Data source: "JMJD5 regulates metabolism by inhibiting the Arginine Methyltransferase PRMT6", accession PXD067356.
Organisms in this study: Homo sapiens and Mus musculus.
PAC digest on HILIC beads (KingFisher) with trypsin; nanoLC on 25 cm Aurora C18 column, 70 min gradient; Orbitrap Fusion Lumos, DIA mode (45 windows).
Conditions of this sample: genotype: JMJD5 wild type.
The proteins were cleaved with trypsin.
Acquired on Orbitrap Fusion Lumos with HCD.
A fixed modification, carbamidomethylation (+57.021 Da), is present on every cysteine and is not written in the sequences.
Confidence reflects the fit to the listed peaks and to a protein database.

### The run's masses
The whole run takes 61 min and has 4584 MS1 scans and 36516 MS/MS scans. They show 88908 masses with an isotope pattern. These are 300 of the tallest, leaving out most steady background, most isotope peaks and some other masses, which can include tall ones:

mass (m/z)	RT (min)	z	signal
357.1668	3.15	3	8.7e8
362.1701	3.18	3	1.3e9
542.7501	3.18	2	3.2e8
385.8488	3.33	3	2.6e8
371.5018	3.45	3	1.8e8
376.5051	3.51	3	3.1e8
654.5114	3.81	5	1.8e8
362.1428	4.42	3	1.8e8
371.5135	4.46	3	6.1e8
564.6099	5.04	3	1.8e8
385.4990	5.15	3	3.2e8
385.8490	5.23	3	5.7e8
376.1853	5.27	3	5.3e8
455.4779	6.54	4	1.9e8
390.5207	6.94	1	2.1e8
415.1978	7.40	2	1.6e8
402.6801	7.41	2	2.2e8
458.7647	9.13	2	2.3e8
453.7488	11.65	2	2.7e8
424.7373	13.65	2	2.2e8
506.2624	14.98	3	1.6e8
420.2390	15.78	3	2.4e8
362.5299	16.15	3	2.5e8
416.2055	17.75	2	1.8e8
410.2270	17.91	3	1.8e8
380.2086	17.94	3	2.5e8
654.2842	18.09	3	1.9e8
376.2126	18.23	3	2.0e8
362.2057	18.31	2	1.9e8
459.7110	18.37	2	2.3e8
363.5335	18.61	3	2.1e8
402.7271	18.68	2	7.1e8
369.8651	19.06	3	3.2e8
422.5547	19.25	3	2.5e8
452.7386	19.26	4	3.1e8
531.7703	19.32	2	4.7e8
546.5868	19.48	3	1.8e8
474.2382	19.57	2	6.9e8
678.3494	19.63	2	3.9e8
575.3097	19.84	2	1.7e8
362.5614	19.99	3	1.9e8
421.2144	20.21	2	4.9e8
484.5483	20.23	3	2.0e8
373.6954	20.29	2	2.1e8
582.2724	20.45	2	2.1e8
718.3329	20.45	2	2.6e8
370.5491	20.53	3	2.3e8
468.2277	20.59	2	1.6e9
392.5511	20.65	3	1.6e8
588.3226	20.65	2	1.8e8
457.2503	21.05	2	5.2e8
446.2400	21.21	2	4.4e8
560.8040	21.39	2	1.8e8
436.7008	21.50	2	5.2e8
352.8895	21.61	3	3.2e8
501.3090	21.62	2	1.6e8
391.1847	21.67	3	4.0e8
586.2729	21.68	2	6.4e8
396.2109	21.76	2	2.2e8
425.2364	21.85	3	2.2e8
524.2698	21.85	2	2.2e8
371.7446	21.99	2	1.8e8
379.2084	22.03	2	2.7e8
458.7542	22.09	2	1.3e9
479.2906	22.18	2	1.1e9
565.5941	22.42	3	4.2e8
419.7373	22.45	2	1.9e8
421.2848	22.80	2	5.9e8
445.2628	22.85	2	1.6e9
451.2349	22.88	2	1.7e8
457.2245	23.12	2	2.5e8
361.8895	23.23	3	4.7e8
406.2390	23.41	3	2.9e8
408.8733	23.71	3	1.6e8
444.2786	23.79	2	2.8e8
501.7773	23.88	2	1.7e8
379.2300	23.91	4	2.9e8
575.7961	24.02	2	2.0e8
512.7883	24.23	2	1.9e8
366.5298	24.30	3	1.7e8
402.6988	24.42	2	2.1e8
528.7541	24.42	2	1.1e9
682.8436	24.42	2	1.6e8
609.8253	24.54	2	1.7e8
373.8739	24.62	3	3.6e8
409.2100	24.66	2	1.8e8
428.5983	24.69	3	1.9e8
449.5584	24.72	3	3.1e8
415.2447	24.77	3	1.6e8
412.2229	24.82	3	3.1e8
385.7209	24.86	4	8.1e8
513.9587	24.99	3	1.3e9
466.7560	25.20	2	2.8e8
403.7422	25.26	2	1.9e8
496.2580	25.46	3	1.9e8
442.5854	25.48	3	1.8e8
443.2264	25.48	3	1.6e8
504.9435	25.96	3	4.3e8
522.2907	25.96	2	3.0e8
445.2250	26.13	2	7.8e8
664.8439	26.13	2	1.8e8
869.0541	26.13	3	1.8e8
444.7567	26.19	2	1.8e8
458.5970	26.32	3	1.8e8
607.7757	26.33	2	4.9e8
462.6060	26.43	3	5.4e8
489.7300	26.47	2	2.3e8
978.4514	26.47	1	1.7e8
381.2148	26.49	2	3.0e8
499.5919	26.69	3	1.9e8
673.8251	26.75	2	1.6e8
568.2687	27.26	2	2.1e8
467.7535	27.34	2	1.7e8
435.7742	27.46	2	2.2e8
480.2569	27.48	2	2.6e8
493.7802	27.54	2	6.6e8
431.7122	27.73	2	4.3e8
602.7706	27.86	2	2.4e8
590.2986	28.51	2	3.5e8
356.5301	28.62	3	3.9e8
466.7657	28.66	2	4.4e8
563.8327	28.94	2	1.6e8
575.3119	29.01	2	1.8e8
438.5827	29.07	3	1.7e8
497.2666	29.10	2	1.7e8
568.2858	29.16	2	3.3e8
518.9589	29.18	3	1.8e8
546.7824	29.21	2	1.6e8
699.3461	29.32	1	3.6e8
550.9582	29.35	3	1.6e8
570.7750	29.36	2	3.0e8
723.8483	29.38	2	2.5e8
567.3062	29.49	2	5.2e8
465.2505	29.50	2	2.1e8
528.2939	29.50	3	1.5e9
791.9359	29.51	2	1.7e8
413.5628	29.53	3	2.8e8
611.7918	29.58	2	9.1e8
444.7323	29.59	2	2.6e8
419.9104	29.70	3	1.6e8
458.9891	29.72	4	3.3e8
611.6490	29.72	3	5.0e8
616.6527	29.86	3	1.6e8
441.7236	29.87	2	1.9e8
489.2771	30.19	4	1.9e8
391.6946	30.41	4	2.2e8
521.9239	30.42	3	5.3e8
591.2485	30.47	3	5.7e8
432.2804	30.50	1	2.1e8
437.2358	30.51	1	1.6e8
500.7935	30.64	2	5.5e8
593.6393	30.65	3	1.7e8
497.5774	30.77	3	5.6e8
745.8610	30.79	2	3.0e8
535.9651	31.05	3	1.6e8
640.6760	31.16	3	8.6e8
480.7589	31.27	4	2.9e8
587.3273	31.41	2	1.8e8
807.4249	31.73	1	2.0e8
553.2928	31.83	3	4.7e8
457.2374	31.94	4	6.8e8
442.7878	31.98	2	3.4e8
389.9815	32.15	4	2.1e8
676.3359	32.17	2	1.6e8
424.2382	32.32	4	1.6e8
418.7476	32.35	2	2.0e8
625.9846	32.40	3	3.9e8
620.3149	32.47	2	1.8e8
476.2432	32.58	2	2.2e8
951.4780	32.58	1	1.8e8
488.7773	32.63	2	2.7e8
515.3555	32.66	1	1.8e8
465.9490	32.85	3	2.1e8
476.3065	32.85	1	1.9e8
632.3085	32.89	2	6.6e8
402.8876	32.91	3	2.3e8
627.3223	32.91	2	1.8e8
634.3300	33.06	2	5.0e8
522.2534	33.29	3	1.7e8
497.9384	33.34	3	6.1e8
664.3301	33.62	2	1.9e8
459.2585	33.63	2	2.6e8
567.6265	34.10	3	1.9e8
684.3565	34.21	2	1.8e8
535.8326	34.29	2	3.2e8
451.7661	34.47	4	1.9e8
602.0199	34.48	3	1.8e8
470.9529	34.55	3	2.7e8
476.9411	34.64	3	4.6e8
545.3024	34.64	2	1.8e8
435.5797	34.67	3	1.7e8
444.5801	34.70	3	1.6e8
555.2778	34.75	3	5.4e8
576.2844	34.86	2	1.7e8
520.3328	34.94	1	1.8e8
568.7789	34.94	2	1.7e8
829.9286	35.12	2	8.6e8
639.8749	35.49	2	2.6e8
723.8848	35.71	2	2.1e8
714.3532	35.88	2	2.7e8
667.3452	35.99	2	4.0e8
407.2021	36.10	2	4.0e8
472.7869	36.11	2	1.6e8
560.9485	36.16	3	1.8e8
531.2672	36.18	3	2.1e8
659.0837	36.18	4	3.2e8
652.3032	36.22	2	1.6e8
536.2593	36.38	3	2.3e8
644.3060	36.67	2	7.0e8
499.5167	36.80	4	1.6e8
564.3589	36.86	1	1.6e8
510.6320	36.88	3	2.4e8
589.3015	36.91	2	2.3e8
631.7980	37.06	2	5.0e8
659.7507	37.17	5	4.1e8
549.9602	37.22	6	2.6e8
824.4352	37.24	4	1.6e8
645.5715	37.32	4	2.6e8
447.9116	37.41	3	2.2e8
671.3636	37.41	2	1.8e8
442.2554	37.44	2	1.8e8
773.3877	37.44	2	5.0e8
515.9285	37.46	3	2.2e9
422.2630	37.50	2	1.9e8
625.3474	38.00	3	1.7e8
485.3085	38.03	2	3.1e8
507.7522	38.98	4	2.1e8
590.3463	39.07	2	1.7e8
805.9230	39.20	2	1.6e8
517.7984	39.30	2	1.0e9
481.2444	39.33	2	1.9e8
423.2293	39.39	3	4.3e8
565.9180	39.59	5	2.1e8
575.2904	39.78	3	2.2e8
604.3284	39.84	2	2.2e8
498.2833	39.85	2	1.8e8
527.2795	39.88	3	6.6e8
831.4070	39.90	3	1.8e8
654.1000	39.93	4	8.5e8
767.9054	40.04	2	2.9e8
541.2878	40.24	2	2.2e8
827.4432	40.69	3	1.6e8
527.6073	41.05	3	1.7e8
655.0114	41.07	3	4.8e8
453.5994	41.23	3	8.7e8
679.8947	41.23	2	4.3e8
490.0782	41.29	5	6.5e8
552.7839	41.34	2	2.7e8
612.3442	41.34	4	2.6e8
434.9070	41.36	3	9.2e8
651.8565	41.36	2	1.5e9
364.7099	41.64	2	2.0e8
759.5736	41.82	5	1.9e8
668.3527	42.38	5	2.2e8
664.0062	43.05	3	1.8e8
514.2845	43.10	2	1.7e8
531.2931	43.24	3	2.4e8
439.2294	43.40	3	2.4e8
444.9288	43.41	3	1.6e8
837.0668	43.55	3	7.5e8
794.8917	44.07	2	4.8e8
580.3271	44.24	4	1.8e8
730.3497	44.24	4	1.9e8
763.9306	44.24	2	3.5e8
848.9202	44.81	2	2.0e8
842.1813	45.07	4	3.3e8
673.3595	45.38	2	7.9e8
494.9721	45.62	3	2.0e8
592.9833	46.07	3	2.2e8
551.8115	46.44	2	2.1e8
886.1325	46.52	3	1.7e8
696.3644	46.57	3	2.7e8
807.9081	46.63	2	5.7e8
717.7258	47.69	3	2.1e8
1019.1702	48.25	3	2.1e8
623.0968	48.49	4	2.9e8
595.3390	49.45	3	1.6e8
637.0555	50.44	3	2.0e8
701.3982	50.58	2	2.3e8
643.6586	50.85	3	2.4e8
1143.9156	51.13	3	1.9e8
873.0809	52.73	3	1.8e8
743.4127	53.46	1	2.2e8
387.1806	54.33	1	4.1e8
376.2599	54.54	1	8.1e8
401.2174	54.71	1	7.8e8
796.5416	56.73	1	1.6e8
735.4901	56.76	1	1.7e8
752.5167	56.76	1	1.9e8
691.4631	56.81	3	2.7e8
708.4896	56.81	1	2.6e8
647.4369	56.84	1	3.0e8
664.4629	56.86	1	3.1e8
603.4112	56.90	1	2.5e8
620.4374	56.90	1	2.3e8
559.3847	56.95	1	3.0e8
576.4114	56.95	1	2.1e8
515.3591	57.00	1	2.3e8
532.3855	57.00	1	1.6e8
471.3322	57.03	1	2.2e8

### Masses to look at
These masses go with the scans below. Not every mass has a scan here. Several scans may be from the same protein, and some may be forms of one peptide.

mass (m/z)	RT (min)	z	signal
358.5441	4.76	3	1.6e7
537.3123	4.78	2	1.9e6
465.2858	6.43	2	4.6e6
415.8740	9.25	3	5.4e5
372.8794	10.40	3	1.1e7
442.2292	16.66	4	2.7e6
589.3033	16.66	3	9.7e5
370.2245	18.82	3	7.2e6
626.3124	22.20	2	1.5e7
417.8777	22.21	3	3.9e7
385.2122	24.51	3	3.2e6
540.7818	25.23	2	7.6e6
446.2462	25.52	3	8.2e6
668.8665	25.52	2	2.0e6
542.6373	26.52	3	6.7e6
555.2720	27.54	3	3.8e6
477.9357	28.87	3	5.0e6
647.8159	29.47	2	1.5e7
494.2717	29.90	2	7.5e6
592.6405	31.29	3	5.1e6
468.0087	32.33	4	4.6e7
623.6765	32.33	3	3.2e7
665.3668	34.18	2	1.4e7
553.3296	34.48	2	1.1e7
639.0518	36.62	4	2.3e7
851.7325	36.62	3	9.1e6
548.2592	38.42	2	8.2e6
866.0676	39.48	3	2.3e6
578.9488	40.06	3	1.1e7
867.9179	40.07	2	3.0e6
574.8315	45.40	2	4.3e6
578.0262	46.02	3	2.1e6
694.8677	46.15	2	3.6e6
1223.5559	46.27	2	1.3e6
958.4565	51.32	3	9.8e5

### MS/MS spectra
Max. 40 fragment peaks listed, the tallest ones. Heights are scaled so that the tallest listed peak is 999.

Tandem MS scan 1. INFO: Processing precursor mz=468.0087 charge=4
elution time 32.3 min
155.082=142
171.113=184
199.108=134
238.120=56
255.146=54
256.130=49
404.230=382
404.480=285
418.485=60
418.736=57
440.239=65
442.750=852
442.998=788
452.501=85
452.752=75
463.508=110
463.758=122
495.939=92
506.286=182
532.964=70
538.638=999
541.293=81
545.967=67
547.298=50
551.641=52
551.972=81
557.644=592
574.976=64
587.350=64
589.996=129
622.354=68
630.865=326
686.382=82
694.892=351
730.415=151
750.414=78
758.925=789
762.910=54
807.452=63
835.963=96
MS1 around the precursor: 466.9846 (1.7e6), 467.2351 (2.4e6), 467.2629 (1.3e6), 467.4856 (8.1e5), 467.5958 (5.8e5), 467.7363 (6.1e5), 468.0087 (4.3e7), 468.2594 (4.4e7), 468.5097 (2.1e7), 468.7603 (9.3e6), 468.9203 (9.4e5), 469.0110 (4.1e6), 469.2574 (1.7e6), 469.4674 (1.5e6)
What each peak is: 587.350 y_11++, 630.865 y_12++, 694.892 y_13++, 730.415 y_14++, 758.925 y_15++, 506.286 y_15+++, 807.452 y_16++, 538.638 y_16+++, 404.230 y_16++++, 835.963 y_17++, 557.644 y_17+++, 418.485 y_17++++, 589.996 y_18+++, 442.750 y_18++++, 199.108 b_2, 256.130 b_3, 574.976 b_18+++, 622.354 y_12-NH3++, 686.382 y_13-NH3++, 750.414 y_15-NH3++, 238.120 b_3-H2O, 171.113 a_2, 463.508 p-H2O++++, 463.758 p-NH3++++, 155.082 PG internal, 404.480 y_16++++ M+1, 418.736 y_17++++ M+1, 442.998 y_18++++ M+1
Top candidate: TPGPGAQSALRALARSGMK
Certainty: 99%
Alternative assignments: none

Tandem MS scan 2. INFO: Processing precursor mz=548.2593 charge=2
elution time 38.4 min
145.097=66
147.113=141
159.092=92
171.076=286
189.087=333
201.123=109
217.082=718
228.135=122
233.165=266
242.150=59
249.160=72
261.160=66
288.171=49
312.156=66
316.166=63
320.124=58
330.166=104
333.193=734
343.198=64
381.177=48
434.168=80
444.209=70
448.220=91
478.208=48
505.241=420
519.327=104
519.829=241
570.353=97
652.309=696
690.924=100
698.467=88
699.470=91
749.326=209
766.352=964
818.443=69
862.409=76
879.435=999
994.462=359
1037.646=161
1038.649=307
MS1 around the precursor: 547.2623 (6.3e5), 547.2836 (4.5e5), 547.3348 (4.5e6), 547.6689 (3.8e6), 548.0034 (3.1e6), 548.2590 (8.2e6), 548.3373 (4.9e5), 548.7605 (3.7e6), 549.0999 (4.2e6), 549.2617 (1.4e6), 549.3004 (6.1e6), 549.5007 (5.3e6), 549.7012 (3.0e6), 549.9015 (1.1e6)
What each peak is: 147.113 y_1, 333.193 y_2, 448.220 y_3, 505.241 y_4, 652.309 y_5, 766.352 y_6, 879.435 y_7, 994.462 y_8, 217.082 b_2, 330.166 b_3, 444.209 b_4, 316.166 y_2-NH3, 749.326 y_6-NH3, 862.409 y_7-NH3, 312.156 b_3-H2O, 189.087 a_2, 228.135 LN internal, 320.124 FGD internal, 434.168 NFGD internal, 159.092 immonium W
Top candidate: TDLNFGDWK
Certainty: 99%
Alternative assignments: none

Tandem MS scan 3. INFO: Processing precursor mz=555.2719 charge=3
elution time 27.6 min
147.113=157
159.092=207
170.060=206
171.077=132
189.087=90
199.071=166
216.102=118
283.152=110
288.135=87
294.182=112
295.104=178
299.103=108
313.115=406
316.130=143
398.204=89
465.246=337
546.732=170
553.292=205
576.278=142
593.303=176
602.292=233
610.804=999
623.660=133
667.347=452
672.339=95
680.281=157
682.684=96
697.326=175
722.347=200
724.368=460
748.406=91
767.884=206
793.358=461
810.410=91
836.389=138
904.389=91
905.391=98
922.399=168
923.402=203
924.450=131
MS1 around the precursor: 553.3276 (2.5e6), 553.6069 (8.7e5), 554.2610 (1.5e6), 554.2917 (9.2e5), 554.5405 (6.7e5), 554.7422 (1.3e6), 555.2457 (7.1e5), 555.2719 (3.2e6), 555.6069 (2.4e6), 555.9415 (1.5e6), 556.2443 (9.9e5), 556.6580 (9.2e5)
What each peak is: 147.113 y_1, 294.182 y_2, 465.246 y_4, 593.303 y_5, 722.347 y_6, 836.389 y_7, 553.292 y_9++, 610.804 y_10++, 667.347 y_11++, 724.368 y_12++, 767.884 y_13++, 576.278 y_5-NH3, 602.292 y_10-NH3++, 199.071 b_2-H2O, 313.115 b_3-H2O, 697.326 b_6-H2O, 810.410 b_7-H2O, 924.450 b_8-H2O, 189.087 a_2
Top candidate: ESNLDRLNEQGNFK
Certainty: 99%
Alternative assignments: none

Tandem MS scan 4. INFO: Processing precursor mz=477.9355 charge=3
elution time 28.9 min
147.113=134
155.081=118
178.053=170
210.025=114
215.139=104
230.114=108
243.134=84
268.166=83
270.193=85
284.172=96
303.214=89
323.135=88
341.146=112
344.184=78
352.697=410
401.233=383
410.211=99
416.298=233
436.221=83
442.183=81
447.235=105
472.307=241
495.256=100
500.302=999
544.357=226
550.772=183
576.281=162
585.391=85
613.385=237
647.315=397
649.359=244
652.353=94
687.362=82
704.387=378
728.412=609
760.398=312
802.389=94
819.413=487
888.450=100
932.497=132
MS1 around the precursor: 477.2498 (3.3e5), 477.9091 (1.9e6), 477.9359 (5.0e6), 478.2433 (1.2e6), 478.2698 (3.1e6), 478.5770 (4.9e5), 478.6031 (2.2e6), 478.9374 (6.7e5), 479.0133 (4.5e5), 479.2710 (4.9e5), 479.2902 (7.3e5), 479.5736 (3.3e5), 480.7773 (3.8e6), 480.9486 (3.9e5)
What each peak is: 147.113 y_1, 303.214 y_2, 416.298 y_3, 544.357 y_4, 704.387 y_5, 352.697 y_5++, 819.413 y_6, 410.211 y_6++, 932.497 y_7, 270.193 b_2, 401.233 b_3, 500.302 b_4, 613.385 b_5, 728.412 b_6, 888.450 b_7, 687.362 y_5-NH3, 344.184 y_5-NH3++, 802.389 y_6-NH3, 472.307 a_4, 585.391 a_5
Top candidate: RIMVLDCQLRK
Certainty: 99%
Alternative assignments: none

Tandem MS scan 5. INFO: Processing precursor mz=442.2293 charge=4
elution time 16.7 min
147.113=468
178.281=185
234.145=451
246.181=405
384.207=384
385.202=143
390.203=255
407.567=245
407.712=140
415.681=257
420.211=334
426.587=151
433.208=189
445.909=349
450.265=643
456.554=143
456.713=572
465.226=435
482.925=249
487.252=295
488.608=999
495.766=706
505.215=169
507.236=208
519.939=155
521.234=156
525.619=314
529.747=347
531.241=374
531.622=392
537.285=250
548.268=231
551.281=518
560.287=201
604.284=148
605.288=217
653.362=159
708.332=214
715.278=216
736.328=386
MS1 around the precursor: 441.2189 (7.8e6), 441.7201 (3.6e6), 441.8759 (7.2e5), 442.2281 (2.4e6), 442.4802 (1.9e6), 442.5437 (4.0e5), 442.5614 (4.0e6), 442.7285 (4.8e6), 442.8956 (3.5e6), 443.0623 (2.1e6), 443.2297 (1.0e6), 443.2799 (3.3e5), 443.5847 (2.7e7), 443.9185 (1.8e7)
What each peak is: 147.113 y_1, 234.145 y_2, 420.211 y_4, 548.268 y_5, 560.287 b_9++, 531.241 y_5-NH3, 505.215 b_4-H2O, 487.252 b_8-H2O++, 551.281 b_9-H2O++
Top candidate: EQHQALRQQVQADSK
Certainty: 90%
Alternative assignments: none

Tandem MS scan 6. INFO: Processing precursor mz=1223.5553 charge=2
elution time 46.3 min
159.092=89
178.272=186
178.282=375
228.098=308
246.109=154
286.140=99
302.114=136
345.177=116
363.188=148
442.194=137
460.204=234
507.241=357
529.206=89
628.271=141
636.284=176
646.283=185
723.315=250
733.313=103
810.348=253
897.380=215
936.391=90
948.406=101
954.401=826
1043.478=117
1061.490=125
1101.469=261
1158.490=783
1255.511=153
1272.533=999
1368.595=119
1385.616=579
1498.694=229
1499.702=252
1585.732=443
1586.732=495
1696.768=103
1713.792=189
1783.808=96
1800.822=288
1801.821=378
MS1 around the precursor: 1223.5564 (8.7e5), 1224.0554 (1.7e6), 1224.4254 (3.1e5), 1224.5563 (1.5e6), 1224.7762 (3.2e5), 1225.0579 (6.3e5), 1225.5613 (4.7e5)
What each peak is: 363.188 y_3, 507.241 y_5, 636.284 y_6, 723.315 y_7, 810.348 y_8, 897.380 y_9, 954.401 y_10, 1101.469 y_11, 1158.490 y_12, 1272.533 y_13, 1385.616 y_14, 1498.694 y_15, 1585.732 y_16, 1713.792 y_17, 1800.822 y_18, 246.109 b_3, 345.177 b_4, 460.204 b_5, 646.283 b_6, 733.313 b_7, 948.406 b_9, 1061.490 b_10, 936.391 y_10-H2O, 1255.511 y_13-NH3, 1368.595 y_14-NH3, 1696.768 y_17-NH3, 1783.808 y_18-NH3, 228.098 b_3-H2O, 442.194 b_5-H2O, 628.271 b_6-H2O, 1043.478 b_10-H2O, 286.140 AVD internal, 302.114 DW internal, 159.092 immonium W, 1499.702 y_15 M+1, 1586.732 y_16 M+1, 1801.821 y_18 M+1
Top candidate: SSAVDWSQSLINGFGSSSEGSSEK
Certainty: 99%
Alternative assignments: none

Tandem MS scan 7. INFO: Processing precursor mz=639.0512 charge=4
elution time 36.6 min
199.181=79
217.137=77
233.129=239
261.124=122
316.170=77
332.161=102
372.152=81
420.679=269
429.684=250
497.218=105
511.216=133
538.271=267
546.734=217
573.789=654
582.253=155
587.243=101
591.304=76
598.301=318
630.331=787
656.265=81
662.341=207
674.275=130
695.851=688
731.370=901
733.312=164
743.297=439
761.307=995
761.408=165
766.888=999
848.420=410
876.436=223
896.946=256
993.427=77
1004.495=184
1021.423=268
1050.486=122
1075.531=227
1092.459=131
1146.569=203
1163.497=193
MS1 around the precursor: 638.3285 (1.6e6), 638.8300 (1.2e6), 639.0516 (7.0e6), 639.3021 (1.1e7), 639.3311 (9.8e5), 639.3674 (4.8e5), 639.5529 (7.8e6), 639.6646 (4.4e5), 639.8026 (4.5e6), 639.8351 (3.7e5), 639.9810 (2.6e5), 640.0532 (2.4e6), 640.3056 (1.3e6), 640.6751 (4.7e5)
What each peak is: 591.304 y_4, 662.341 y_5, 761.408 y_6, 876.436 y_7, 1004.495 y_8, 1075.531 y_9, 538.271 y_9++, 1146.569 y_10, 573.789 y_10++, 630.331 y_11++, 695.851 y_12++, 731.370 y_13++, 766.888 y_14++, 848.420 y_15++, 896.946 y_16++, 598.301 y_16+++, 587.243 b_5, 674.275 b_6, 761.307 b_7, 429.684 b_8++, 1021.423 b_9, 511.216 b_9++, 1092.459 b_10, 546.734 b_10++, 1163.497 b_11, 582.253 b_11++, 656.265 b_6-H2O, 743.297 b_7-H2O, 372.152 b_7-H2O++, 420.679 b_8-H2O++, 733.312 a_7, 993.427 a_9, 233.129 PY-CO internal, 261.124 PY internal, 316.170 AML internal, 332.161 PYA internal
Top candidate: ADRDESSPYAAMLAAQDVAQRCK
Certainty: 99%
Alternative assignments: none

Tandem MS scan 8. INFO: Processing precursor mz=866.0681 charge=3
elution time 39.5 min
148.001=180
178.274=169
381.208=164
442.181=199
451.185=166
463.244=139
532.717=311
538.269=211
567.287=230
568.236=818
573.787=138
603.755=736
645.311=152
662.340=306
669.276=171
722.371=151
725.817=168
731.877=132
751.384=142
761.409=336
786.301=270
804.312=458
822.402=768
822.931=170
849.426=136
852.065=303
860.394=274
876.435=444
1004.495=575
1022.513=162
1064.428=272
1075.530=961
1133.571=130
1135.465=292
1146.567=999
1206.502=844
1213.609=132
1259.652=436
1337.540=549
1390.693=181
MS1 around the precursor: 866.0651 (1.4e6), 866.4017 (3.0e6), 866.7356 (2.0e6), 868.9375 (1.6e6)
Against scan 7, the neutral mass is about 43.01 Da heavier. Recurring here: that scan's y_5, y_6, y_7, y_8, y_9, y_9++, y_10 and y_10++. Shifted by that mass, divided by the ion's charge: scan 7's b_7 to 804.312, b_8++ to 451.185, b_9 to 1064.428, b_9++ to 532.717, b_10 to 1135.465.
What each peak is: 463.244 y_3, 662.340 y_5, 761.409 y_6, 381.208 y_6++, 876.435 y_7, 1004.495 y_8, 1075.530 y_9, 538.269 y_9++, 1146.567 y_10, 573.787 y_10++, 1259.652 y_11, 1390.693 y_12, 804.312 b_7, 451.185 b_8++, 1064.428 b_9, 532.717 b_9++, 1135.465 b_10, 568.236 b_10++, 1206.502 b_11, 603.755 b_11++, 1337.540 b_12, 669.276 b_12++, 725.817 b_13++, 645.311 y_5-NH3, 786.301 b_7-H2O, 442.181 b_8-H2O++, 860.394 p-NH3+++
Top candidate: [Carbamyl]-ADRDESSPYAAMLAAQDVAQRCK
Certainty: 55%
Alternative assignments: none of these (45%)

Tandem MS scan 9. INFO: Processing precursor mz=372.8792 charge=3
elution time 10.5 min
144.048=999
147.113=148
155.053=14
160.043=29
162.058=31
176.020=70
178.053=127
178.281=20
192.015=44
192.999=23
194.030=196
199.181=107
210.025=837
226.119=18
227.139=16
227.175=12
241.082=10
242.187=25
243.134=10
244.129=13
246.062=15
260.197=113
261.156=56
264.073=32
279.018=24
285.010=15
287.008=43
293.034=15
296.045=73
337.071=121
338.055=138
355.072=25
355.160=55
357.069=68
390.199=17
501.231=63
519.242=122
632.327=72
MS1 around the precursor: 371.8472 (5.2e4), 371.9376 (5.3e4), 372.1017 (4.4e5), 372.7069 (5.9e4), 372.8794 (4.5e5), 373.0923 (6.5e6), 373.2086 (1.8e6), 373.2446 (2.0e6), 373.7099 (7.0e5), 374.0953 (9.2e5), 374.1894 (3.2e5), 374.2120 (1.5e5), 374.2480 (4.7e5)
What each peak is: 147.113 y_1, 261.156 y_2, 390.199 y_3, 632.327 y_5, 244.129 y_2-NH3
Top candidate: KRQAEIENK picked at isotope +1
Certainty: 20%
Alternative assignments: [Carbamyl]-LRATGGNRTK (15%); none of these (65%)
More than one peptide fits the precursor and some of the fragments.

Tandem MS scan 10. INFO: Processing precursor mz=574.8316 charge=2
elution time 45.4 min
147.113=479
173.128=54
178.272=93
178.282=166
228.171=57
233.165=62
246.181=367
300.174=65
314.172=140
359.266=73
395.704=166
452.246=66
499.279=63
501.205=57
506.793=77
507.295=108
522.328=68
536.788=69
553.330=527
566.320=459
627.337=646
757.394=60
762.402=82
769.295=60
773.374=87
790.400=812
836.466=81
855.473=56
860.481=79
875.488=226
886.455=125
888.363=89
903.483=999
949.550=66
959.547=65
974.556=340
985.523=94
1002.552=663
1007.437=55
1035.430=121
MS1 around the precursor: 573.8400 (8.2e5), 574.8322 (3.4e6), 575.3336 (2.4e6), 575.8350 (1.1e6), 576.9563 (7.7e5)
What each peak is: 147.113 y_1, 246.181 y_2, 359.266 y_3, 522.328 y_4, 836.466 y_6, 949.550 y_7, 499.279 b_3, 627.337 b_4, 314.172 b_4++, 790.400 b_5, 395.704 b_5++, 903.483 b_6, 452.246 b_6++, 1002.552 b_7, 228.171 y_2-H2O, 773.374 b_5-NH3, 886.455 b_6-NH3, 985.523 b_7-NH3, 762.402 a_5, 875.488 a_6, 974.556 a_7, 566.320 p-NH3++
Top candidate: [Carbamyl]-RLWQYLVK
Certainty: 85%
Alternative assignments: none of these (15%)

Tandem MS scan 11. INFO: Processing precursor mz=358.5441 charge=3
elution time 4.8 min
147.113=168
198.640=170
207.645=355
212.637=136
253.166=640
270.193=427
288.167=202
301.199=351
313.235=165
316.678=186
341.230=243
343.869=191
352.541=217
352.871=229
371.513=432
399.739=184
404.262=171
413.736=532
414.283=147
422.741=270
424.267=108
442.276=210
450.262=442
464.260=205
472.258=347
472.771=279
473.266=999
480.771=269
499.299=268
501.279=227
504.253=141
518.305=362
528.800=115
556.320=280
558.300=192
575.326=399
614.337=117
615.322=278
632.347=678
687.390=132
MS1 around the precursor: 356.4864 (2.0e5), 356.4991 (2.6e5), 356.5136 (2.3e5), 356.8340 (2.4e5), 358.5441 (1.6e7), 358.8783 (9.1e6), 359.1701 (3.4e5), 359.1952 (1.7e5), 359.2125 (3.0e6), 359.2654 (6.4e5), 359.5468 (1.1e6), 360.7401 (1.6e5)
What each peak is: 147.113 y_1, 404.262 y_3, 518.305 y_4, 575.326 y_5, 288.167 y_5++, 632.347 y_6, 316.678 y_6++, 480.771 y_9++, 270.193 b_2, 341.230 b_3, 442.276 b_4, 499.299 b_5, 556.320 b_6, 413.736 b_8++, 464.260 b_9++, 501.279 y_4-NH3, 558.300 y_5-NH3, 614.337 y_6-H2O, 615.322 y_6-NH3, 472.258 y_9-NH3++, 253.166 b_2-NH3, 424.267 b_4-H2O, 212.637 b_4-H2O++, 313.235 a_3, 414.283 a_4, 352.541 p-H2O+++, 352.871 p-NH3+++
Top candidate: LRATGGNRTK
Certainty: 99%
Alternative assignments: none

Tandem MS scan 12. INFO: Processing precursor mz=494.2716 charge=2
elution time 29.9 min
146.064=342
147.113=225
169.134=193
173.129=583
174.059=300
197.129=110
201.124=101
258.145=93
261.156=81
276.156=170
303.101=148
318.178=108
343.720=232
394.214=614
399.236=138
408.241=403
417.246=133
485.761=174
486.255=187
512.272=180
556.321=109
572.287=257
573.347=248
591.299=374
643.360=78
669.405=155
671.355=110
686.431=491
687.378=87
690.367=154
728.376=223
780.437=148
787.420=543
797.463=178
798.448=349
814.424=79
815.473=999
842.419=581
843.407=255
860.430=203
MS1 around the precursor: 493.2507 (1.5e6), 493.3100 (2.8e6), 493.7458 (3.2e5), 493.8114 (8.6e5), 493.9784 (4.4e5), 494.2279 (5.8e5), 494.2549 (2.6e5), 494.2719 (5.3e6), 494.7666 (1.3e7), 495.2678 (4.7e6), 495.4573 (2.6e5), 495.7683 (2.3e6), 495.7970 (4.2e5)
What each peak is: 147.113 y_1, 276.156 y_2, 591.299 y_5, 690.367 y_6, 787.420 y_7, 394.214 y_7++, 201.124 b_2, 258.145 y_2-H2O, 486.255 y_4-H2O, 173.129 a_2, 485.761 p-NH3++, 512.272 PVSLD internal
Top candidate: SIPVSLDEK
Certainty: 99%
Alternative assignments: none

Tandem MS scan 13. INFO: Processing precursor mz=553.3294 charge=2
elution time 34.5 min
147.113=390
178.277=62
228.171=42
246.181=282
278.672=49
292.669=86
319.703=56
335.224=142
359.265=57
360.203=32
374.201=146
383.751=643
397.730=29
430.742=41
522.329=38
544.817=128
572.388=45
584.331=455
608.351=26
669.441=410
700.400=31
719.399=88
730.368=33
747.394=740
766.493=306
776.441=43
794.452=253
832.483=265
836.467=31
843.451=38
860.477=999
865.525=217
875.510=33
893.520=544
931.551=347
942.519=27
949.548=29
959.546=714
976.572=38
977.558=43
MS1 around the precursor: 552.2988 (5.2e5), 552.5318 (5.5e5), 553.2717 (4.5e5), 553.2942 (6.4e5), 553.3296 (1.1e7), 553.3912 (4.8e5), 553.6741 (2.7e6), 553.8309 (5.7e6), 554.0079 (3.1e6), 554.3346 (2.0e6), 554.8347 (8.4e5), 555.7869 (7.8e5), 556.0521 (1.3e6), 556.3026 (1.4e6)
Relative to scan 10, this peptide measures about 43.00 Da lighter. The peaks in common include scan 10's y_1, y_2, y_3, y_4, y_6 and y_7. Moved by the same mass, divided by the ion's charge: scan 10's b_4 to 584.331, b_4++ to 292.669, b_5 to 747.394, b_5++ to 374.201, b_6 to 860.477.
What each peak is: 147.113 y_1, 246.181 y_2, 359.265 y_3, 522.329 y_4, 836.467 y_6, 949.548 y_7, 584.331 b_4, 292.669 b_4++, 747.394 b_5, 374.201 b_5++, 860.477 b_6, 430.742 b_6++, 959.546 b_7, 228.171 y_2-H2O, 730.368 b_5-NH3, 843.451 b_6-NH3, 942.519 b_7-NH3, 719.399 a_5, 832.483 a_6, 931.551 a_7, 544.817 p-NH3++
Top candidate: RLWQYLVK
Certainty: 99%
Alternative assignments: none

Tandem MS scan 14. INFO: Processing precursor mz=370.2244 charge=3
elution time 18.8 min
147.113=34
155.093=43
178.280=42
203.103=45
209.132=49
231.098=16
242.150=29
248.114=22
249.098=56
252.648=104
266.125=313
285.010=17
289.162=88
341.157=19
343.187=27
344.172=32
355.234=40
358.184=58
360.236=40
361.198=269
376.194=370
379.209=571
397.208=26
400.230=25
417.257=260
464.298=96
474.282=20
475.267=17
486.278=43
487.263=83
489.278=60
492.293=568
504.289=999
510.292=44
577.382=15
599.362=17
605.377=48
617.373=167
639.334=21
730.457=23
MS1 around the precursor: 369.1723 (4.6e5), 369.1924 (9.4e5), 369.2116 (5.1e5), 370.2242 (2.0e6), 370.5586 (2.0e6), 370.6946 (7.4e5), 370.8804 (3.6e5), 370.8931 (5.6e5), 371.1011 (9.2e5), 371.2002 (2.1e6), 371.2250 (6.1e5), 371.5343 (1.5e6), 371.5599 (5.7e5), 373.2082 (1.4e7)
What each peak is: 147.113 y_1, 360.236 y_3, 417.257 y_4, 209.132 y_4++, 504.289 y_5, 252.648 y_5++, 617.373 y_6, 730.457 y_7, 266.125 b_2, 379.209 b_3, 492.293 b_4, 605.377 b_5, 400.230 y_4-NH3, 486.278 y_5-H2O, 487.263 y_5-NH3, 599.362 y_6-H2O, 248.114 b_2-H2O, 249.098 b_2-NH3, 361.198 b_3-H2O, 474.282 b_4-H2O, 475.267 b_4-NH3, 464.298 a_4, 577.382 a_5, 242.150 QL internal, 355.234 QLL internal, 358.184 SGGR internal
Top candidate: HQLLISGGRK
Certainty: 99%
Alternative assignments: none

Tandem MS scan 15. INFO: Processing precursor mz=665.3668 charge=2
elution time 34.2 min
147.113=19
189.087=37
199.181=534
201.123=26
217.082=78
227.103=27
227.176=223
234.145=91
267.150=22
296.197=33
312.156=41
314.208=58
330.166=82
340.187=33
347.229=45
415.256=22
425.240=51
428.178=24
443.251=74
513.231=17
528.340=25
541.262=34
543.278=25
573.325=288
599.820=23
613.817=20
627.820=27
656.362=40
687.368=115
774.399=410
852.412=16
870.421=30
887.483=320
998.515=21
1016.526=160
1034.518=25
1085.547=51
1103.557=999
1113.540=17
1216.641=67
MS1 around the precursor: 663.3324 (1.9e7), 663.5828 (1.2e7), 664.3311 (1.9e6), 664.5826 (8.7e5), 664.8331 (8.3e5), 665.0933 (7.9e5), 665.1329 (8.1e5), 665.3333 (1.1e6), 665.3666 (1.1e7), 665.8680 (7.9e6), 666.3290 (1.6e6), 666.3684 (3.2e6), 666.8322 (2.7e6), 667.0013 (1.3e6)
What each peak is: 147.113 y_1, 234.145 y_2, 347.229 y_3, 573.325 y_5, 687.368 y_6, 774.399 y_7, 887.483 y_8, 1016.526 y_9, 1103.557 y_10, 1216.641 y_11, 227.176 b_2, 314.208 b_3, 443.251 b_4, 998.515 y_9-H2O, 1085.547 y_10-H2O, 543.278 y_10-H2O++, 599.820 y_11-H2O++, 296.197 b_3-H2O, 425.240 b_4-H2O, 199.181 a_2, 415.256 a_4, 656.362 p-H2O++, 189.087 SE-CO internal, 201.123 LS internal, 217.082 SE internal, 227.103 PE internal, 312.156 LSE-H2O internal, 330.166 LSE internal, 340.187 PEI internal, 428.178 SNPE internal
Top candidate: LLSELSNPEISK
Certainty: 99%
Alternative assignments: none

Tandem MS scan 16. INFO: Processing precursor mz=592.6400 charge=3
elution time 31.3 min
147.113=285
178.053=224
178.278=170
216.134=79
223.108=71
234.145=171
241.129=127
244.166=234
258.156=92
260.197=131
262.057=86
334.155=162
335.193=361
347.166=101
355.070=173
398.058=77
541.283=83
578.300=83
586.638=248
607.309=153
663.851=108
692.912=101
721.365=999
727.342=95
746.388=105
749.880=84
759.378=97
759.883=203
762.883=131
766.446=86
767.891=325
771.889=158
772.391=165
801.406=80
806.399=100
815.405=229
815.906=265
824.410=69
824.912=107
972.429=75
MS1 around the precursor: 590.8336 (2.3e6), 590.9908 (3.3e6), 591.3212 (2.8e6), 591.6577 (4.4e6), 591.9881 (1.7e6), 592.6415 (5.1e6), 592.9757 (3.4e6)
What each peak is: 147.113 y_1, 234.145 y_2, 335.193 y_3, 759.883 y_13++, 258.156 b_2, 607.309 b_10++, 663.851 b_11++, 721.365 b_12++, 771.889 b_13++, 815.405 b_14++, 216.134 y_2-H2O, 241.129 b_2-NH3, 762.883 b_13-H2O++, 806.399 b_14-H2O++, 586.638 p-H2O+++, 772.391 b_13++ M+1, 815.906 b_14++ M+1
Top candidate: TRPFYRASSFLDTSK
Certainty: 90%
Alternative assignments: none

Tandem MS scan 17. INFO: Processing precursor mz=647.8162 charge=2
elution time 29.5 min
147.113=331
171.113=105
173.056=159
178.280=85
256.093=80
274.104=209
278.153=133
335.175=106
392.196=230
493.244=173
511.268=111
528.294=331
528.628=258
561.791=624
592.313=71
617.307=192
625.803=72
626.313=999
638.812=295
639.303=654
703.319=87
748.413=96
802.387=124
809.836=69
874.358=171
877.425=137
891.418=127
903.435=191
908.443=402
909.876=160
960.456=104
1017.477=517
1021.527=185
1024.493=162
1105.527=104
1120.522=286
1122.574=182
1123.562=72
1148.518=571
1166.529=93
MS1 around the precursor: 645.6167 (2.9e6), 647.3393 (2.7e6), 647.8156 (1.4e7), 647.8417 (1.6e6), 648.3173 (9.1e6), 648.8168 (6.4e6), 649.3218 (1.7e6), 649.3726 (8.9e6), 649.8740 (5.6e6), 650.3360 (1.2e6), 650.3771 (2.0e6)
What each peak is: 147.113 y_1, 278.153 y_2, 335.175 y_3, 392.196 y_4, 493.244 y_5, 592.313 y_6, 748.413 y_7, 908.443 y_8, 1021.527 y_9, 511.268 y_9++, 1122.574 y_10, 561.791 y_10++, 173.056 b_1, 274.104 b_2, 703.319 b_5, 802.387 b_6, 903.435 b_7, 960.456 b_8, 1017.477 b_9, 1148.518 b_10, 891.418 y_8-NH3, 256.093 b_2-H2O, 1120.522 a_10, 638.812 p-H2O++, 639.303 p-NH3++
Top candidate: [Carbamyl]-ETICRVTGGMK
Certainty: 90%
Alternative assignments: none

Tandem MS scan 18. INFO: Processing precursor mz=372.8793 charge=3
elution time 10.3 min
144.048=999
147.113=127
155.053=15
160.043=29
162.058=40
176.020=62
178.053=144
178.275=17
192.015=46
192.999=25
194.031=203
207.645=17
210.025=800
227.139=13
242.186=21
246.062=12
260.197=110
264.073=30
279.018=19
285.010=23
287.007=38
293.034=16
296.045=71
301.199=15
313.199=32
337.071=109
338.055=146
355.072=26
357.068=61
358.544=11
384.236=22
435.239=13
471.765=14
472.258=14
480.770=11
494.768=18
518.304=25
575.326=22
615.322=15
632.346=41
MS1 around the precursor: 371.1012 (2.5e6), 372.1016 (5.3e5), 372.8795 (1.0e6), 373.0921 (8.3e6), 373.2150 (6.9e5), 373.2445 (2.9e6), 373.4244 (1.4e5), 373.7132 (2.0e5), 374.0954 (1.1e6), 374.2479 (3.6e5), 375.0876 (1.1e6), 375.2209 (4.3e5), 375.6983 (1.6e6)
What each peak is: 147.113 y_1, 518.304 y_4, 575.326 y_5, 632.346 y_6, 480.770 y_9++, 313.199 b_2, 384.236 b_3, 435.239 b_8++, 615.322 y_6-NH3, 471.765 y_9-H2O++, 472.258 y_9-NH3++
Top candidate: [Carbamyl]-LRATGGNRTK
Certainty: 35%
Alternative assignments: none of these (65%)

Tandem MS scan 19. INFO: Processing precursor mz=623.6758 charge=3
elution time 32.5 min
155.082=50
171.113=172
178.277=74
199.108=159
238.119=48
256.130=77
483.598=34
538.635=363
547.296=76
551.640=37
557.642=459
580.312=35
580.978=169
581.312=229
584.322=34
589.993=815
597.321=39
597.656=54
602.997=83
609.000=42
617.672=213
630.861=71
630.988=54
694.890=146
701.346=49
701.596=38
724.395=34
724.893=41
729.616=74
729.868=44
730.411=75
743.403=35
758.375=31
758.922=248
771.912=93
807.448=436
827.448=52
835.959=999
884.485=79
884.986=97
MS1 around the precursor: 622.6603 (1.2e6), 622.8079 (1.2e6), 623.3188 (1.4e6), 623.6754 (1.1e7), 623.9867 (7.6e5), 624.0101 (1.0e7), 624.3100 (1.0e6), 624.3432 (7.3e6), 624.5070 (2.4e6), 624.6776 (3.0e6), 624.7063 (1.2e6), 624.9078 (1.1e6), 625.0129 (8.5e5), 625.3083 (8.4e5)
The same neutral mass as scan 1, in a different charge state and at about the same time. Recurring here: that scan's y_13++, y_14++, y_15++, y_16++, y_16+++, y_17++, y_17+++ and y_18+++.
What each peak is: 630.861 y_12++, 694.890 y_13++, 730.411 y_14++, 758.922 y_15++, 807.448 y_16++, 538.635 y_16+++, 835.959 y_17++, 557.642 y_17+++, 884.485 y_18++, 589.993 y_18+++, 199.108 b_2, 256.130 b_3, 827.448 y_17-NH3++, 238.119 b_3-H2O, 171.113 a_2, 617.672 p-H2O+++, 155.082 PG internal, 884.986 y_18++ M+1
Top candidate: TPGPGAQSALRALARSGMK
Certainty: 90%
Alternative assignments: none

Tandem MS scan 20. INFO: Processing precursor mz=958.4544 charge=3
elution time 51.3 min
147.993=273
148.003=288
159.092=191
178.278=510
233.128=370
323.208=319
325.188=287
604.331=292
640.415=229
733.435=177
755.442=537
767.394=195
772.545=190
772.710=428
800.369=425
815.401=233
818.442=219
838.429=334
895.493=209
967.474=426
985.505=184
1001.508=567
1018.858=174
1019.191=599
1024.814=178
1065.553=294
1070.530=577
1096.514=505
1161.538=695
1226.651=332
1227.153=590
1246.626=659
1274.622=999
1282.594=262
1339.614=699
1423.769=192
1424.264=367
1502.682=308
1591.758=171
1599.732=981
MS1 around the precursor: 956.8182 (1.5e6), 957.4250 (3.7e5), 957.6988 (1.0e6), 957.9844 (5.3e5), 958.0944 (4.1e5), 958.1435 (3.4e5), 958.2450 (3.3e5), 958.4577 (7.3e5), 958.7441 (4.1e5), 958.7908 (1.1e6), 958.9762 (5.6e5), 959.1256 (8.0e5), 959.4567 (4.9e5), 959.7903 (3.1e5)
What each peak is: 604.331 y_6, 767.394 y_7, 838.429 y_8, 967.474 y_9, 1096.514 y_10, 1282.594 y_11, 1339.614 y_12, 1502.682 y_13, 1599.732 y_14, 800.369 y_14++, 640.415 b_6, 755.442 b_7, 1001.508 b_9, 1161.538 b_10, 1274.622 b_11, 1591.758 b_14, 1246.626 a_11, 159.092 immonium W
Top candidate: SVRALLDMDCLPYGWEEAYTADGIK
Certainty: 85%
Alternative assignments: SVRAILDMDCLPYGWEEAYTADGIK (10%)
The sequence fits with Ile and with Leu.

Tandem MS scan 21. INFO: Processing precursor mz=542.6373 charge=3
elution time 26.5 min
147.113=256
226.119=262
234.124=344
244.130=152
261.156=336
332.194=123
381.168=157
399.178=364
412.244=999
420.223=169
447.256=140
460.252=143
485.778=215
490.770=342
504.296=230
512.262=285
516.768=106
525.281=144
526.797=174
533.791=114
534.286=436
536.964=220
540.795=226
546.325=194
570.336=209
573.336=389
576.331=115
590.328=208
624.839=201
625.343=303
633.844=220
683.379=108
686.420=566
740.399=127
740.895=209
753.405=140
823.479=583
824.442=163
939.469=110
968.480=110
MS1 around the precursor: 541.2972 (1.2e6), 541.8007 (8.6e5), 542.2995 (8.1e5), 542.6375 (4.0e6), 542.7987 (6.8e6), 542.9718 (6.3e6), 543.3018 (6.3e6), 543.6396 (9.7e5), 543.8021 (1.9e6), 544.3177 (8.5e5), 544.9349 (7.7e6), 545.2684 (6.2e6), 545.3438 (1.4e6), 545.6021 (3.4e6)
What each peak is: 147.113 y_1, 261.156 y_2, 447.256 y_4, 546.325 y_5, 504.296 y_14+++, 570.336 b_5, 420.223 b_8++, 540.795 b_10++, 590.328 b_11++, 633.844 b_12++, 683.379 b_13++, 740.399 b_14++, 244.130 y_2-NH3, 624.839 b_12-H2O++, 536.964 p-NH3+++, 625.343 b_12-H2O++ M+1, 740.895 b_14++ M+1
Top candidate: DGRLKPGDQLVSVNK
Certainty: 99%
Alternative assignments: none

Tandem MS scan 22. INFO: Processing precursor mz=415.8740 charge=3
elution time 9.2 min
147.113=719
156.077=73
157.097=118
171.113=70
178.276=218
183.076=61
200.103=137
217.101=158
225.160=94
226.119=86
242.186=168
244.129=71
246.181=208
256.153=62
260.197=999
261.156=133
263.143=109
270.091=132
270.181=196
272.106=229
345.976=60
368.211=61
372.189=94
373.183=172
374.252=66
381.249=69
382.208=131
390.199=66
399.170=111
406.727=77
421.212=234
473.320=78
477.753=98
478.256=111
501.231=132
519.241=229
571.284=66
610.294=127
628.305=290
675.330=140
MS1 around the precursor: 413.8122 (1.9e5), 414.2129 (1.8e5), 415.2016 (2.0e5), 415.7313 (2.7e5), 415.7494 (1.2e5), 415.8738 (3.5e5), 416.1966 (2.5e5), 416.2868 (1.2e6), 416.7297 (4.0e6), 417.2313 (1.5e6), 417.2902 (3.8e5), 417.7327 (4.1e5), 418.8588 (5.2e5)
What each peak is: 147.113 y_1, 261.156 y_2, 390.199 y_3, 519.241 y_4, 675.330 y_6, 373.183 b_3, 571.284 b_5, 628.305 b_6, 244.129 y_2-NH3, 372.189 y_3-H2O, 501.231 y_4-H2O, 610.294 b_6-H2O
Top candidate: SREPTGVEENK
Certainty: 99%
Alternative assignments: none

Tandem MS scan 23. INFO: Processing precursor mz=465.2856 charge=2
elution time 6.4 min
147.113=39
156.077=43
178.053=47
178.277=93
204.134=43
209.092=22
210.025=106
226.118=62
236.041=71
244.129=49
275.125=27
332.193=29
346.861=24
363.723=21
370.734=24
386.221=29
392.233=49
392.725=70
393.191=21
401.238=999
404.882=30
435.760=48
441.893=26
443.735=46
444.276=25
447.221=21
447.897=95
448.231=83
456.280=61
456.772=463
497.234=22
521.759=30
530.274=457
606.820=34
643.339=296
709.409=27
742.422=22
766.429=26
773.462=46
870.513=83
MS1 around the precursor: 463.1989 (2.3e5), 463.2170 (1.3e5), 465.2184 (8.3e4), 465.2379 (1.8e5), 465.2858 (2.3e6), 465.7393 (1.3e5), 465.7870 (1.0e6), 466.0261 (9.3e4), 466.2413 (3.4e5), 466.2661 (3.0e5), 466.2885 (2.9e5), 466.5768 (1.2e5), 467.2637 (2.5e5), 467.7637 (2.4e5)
What each peak is: none made
Top candidate: unassigned

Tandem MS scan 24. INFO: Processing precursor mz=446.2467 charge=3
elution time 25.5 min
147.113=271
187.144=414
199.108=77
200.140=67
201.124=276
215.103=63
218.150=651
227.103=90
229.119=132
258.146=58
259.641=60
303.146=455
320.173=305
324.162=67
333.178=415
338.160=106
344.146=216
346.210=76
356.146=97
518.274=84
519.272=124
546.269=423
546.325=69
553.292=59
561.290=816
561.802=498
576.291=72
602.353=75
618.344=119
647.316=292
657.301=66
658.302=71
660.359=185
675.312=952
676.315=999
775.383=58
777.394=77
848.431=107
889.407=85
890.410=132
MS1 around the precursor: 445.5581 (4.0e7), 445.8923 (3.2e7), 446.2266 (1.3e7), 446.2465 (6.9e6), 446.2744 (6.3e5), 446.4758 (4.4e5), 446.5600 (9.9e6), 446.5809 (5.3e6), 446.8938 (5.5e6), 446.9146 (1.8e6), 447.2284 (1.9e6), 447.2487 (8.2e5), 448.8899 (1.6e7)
What each peak is: 147.113 y_1, 346.210 y_3, 546.325 y_5, 561.802 y_10++, 618.344 y_11++, 258.146 y_2-NH3, 553.292 y_10-NH3++, 187.144 a_2
Top candidate: TLTRSMTSLAQK
Certainty: 90%
Alternative assignments: none
Apparently also in the isolation window: YRPEEVDIDAK/3 at m/z 445.56, with 218.150 y_2, 320.173 b_2, 333.178 y_3, 546.269 b_4, 561.290 y_5, 660.359 y_6, 675.312 b_5, 889.407 b_7

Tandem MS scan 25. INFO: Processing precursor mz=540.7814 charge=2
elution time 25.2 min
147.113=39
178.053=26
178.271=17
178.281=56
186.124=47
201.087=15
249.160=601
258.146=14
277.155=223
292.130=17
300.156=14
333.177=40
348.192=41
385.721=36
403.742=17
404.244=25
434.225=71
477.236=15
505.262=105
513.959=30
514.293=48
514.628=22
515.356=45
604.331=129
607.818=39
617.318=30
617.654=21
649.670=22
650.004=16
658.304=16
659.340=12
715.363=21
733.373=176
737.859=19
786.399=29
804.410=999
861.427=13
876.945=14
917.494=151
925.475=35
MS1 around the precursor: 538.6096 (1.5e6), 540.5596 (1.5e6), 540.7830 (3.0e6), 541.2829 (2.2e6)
What each peak is: 147.113 y_1, 333.177 y_3, 434.225 y_4, 505.262 y_5, 604.331 y_6, 733.373 y_7, 804.410 y_8, 917.494 y_9, 277.155 b_2, 348.192 b_3, 477.236 b_4, 258.146 y_2-H2O, 715.363 y_7-H2O, 786.399 y_8-H2O, 249.160 a_2, 201.087 AE internal, 300.156 AEV internal
Top candidate: YLAEVATGEK
Certainty: 99%
Alternative assignments: none

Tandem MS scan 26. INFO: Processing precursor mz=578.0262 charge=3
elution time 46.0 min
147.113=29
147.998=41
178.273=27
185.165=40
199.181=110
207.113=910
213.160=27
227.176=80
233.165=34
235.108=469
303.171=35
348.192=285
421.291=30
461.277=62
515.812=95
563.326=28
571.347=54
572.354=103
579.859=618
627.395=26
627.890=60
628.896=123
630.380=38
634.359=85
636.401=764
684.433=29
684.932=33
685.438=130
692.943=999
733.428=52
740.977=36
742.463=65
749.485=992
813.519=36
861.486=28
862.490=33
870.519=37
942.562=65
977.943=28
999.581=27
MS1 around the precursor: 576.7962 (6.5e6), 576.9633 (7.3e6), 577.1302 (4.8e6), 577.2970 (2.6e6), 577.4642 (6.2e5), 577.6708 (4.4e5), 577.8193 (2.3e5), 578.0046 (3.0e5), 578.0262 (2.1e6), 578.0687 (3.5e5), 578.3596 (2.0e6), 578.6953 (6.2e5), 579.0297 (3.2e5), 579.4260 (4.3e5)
What each peak is: 147.113 y_1, 579.859 y_9++, 636.401 y_10++, 692.943 y_11++, 749.485 y_12++, 235.108 b_2, 348.192 b_3, 461.277 b_4, 571.347 y_9-NH3++, 627.395 y_10-H2O++, 627.890 y_10-NH3++, 684.433 y_11-NH3++, 740.977 y_12-NH3++, 207.113 a_2, 572.354 p-NH3+++, 199.181 LI-CO internal, 227.176 LI internal, 684.932 y_11-NH3++ M+1
Top candidate: SFLILPFQRITRLK
Certainty: 90%
Alternative assignments: none

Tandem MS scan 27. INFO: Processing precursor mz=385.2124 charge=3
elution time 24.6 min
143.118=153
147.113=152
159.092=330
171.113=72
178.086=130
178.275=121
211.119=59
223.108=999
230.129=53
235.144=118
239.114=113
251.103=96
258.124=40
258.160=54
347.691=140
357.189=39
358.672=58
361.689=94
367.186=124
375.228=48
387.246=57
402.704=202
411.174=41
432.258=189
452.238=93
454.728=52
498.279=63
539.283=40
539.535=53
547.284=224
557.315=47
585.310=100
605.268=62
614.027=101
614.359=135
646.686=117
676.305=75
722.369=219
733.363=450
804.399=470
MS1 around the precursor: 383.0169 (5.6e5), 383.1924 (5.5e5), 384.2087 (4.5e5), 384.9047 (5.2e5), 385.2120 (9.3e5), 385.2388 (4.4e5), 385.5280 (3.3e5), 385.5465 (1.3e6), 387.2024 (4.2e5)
What each peak is: 147.113 y_1, 432.258 y_3, 498.279 b_4, 585.310 b_5, 722.369 b_6, 361.689 b_6++, 454.728 b_7++, 557.315 a_5, 159.092 immonium W
Top candidate: [Carbamyl]-LRGQSHWVK
Certainty: 70%
Alternative assignments: none of these (30%)

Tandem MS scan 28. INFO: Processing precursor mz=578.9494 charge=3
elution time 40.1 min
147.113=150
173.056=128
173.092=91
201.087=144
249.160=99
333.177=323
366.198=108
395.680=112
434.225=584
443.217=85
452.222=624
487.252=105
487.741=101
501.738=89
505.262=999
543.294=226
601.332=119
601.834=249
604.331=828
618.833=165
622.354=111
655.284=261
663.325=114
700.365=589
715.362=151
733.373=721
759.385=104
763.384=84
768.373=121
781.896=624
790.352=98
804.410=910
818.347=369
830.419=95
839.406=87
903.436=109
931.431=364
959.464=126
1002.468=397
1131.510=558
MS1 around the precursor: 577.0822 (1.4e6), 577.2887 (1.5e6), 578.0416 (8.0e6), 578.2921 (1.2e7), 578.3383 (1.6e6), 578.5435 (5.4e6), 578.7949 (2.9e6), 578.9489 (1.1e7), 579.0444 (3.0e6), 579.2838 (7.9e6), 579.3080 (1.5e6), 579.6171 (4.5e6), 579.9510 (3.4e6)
Against scan 25, this peptide measures about 654.28 Da heavier. Shared peaks include that scan's y_1, y_3, y_4, y_5, y_6, y_7 and y_8. Moved by the same mass: that scan's b_2 to 931.431 (b_7 here), b_3 to 1002.468 (b_8 here), b_4 to 1131.510 (b_9 here).
What each peak is: 147.113 y_1, 333.177 y_3, 434.225 y_4, 505.262 y_5, 604.331 y_6, 733.373 y_7, 804.410 y_8, 618.833 y_11++, 700.365 y_12++, 781.896 y_13++, 839.406 y_14++, 173.056 b_2, 655.284 b_5, 818.347 b_6, 931.431 b_7, 1002.468 b_8, 501.738 b_8++, 1131.510 b_9, 487.252 y_5-H2O, 715.362 y_7-H2O, 790.352 a_6, 903.436 a_7, 173.092 AT internal, 201.087 AE internal
Top candidate: GDYYRYLAEVATGEK
Certainty: 99%
Alternative assignments: none

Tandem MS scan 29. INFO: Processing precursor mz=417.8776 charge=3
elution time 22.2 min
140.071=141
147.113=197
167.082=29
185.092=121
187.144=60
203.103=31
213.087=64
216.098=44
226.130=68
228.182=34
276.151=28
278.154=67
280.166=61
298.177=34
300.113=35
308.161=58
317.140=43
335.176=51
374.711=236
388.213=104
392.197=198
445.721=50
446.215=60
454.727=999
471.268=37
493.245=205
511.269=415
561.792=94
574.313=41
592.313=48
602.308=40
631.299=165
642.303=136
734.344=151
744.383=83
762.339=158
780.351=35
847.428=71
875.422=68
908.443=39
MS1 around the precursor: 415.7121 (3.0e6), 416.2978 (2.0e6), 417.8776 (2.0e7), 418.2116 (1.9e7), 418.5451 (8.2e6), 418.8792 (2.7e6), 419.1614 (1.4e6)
Compared with scan 17, the neutral mass is about 43.01 Da lighter. Shared peaks include that scan's y_2, y_3, y_4, y_5, y_6, y_8, y_9++ and y_10++.
What each peak is: 147.113 y_1, 278.154 y_2, 335.176 y_3, 392.197 y_4, 493.245 y_5, 592.313 y_6, 374.711 y_7++, 908.443 y_8, 454.727 y_8++, 511.269 y_9++, 561.792 y_10++, 445.721 y_8-H2O++, 446.215 y_8-NH3++, 213.087 b_2-H2O, 642.303 b_5-H2O, 203.103 a_2, 216.098 TGG internal, 317.140 CR internal
Top candidate: ETICRVTGGMK
Certainty: 99%
Alternative assignments: none

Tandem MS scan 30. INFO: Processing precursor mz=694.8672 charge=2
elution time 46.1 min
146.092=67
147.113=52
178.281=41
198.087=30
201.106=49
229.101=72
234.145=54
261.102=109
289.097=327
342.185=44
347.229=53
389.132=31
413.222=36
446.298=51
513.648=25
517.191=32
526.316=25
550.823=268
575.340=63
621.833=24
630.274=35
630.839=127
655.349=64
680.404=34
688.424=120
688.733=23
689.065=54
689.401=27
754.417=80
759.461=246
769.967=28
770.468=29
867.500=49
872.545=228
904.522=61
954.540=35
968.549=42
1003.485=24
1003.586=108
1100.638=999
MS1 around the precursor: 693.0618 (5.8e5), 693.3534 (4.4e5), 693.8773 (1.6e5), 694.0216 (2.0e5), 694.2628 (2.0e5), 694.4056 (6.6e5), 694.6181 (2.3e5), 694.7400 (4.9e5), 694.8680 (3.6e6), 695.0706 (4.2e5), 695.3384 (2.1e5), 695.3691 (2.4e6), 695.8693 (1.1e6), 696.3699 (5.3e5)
What each peak is: 147.113 y_1, 234.145 y_2, 347.229 y_3, 446.298 y_4, 575.340 y_5, 688.424 y_6, 759.461 y_7, 872.545 y_8, 1003.586 y_9, 1100.638 y_10, 550.823 y_10++, 630.839 y_11++, 289.097 b_3, 517.191 b_5, 630.274 b_6, 621.833 y_11-H2O++, 261.102 a_3, 201.106 PM-CO internal, 229.101 PM internal, 342.185 PML internal, 389.132 CPM internal, 413.222 PMLA internal, 655.349 PMLALE internal
Top candidate: AGCPMLALEVLSK
Certainty: 99%
Alternative assignments: none

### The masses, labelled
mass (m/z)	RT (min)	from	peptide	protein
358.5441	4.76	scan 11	LRATGGNRTK	RPS14
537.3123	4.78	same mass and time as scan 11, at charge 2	LRATGGNRTK	RPS14
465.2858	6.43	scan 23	no label	-
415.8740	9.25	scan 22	SREPTGVEENK	RBBP6
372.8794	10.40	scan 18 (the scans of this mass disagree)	[Carbamyl]-LRATGGNRTK (only a guess)	RPS14, if the peptide is right
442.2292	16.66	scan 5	EQHQALRQQVQADSK	STXBP4
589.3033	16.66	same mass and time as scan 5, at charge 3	EQHQALRQQVQADSK	STXBP4
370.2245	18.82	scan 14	HQLLISGGRK	DMXL1
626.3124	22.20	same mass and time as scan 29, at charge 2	ETICRVTGGMK	RPS14
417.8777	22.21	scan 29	ETICRVTGGMK	RPS14
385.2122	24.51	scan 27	[Carbamyl]-LRGQSHWVK (uncertain)	SEH1L, if the peptide is right
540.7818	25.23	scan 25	YLAEVATGEK	YWHAG
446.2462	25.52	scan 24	TLTRSMTSLAQK	DMXL1
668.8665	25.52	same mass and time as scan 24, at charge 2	TLTRSMTSLAQK	DMXL1
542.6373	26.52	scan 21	DGRLKPGDQLVSVNK	STXBP4
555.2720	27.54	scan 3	ESNLDRLNEQGNFK	RBBP6
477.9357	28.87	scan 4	RIMVLDCQLRK	STXBP4
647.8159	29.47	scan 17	[Carbamyl]-ETICRVTGGMK	RPS14
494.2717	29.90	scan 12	SIPVSLDEK	DMXL1
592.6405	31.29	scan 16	TRPFYRASSFLDTSK	DMXL1
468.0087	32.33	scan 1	TPGPGAQSALRALARSGMK	RPS14
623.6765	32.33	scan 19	TPGPGAQSALRALARSGMK	RPS14
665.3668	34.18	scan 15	LLSELSNPEISK	DMXL1
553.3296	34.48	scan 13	RLWQYLVK	DMXL1
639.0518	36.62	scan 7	ADRDESSPYAAMLAAQDVAQRCK	RPS14
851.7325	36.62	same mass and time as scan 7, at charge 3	ADRDESSPYAAMLAAQDVAQRCK	RPS14
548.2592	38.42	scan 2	TDLNFGDWK	DMXL1
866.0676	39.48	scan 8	[Carbamyl]-ADRDESSPYAAMLAAQDVAQRCK (uncertain)	RPS14, if the peptide is right
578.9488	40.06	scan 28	GDYYRYLAEVATGEK	YWHAG
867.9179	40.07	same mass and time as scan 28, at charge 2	GDYYRYLAEVATGEK	YWHAG
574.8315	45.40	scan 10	[Carbamyl]-RLWQYLVK	DMXL1
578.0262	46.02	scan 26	SFLILPFQRITRLK	ARHGEF5 (or a close relative)
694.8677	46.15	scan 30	AGCPMLALEVLSK	DMXL1
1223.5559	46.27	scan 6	SSAVDWSQSLINGFGSSSEGSSEK	DMXL1
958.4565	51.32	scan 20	SVRALLDMDCLPYGWEEAYTADGIK	STXBP4

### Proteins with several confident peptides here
- Scans 1, 7, 11, 17, 19 and 29: 4 peptides of Small ribosomal subunit protein uS11 (RPS14, P62263). These scans cover residues 51-61, 64-86 and 97-125 of its 151 residues. Scans 8 and 18 may belong here too.
- Scans 2, 6, 10, 12, 13, 14, 15, 16, 24 and 30: 9 peptides of DmX-like protein 1 (DMXL1, Q9Y485). These scans cover residues 152-160, 782-793, 891-899, 1281-1292, 1868-1880, 1888-1902, 1919-1942, 2593-2600 and 2898-2907 of its 3027 residues.
- Scans 3 and 22: 2 peptides of E3 ubiquitin-protein ligase RBBP6 (RBBP6, Q7Z6E9). These scans cover residues 960-970 and 1428-1441 of its 1792 residues.
- Scans 4, 5, 20 and 21: 4 peptides of Syntaxin-binding protein 4 (STXBP4, Q6ZWJ1). These scans cover residues 61-75, 234-248, 405-415 and 488-512 of its 553 residues.
- Scans 25 and 28: 2 peptides of 14-3-3 protein gamma (YWHAG, P61981). These scans cover residues 128-142 of its 247 residues.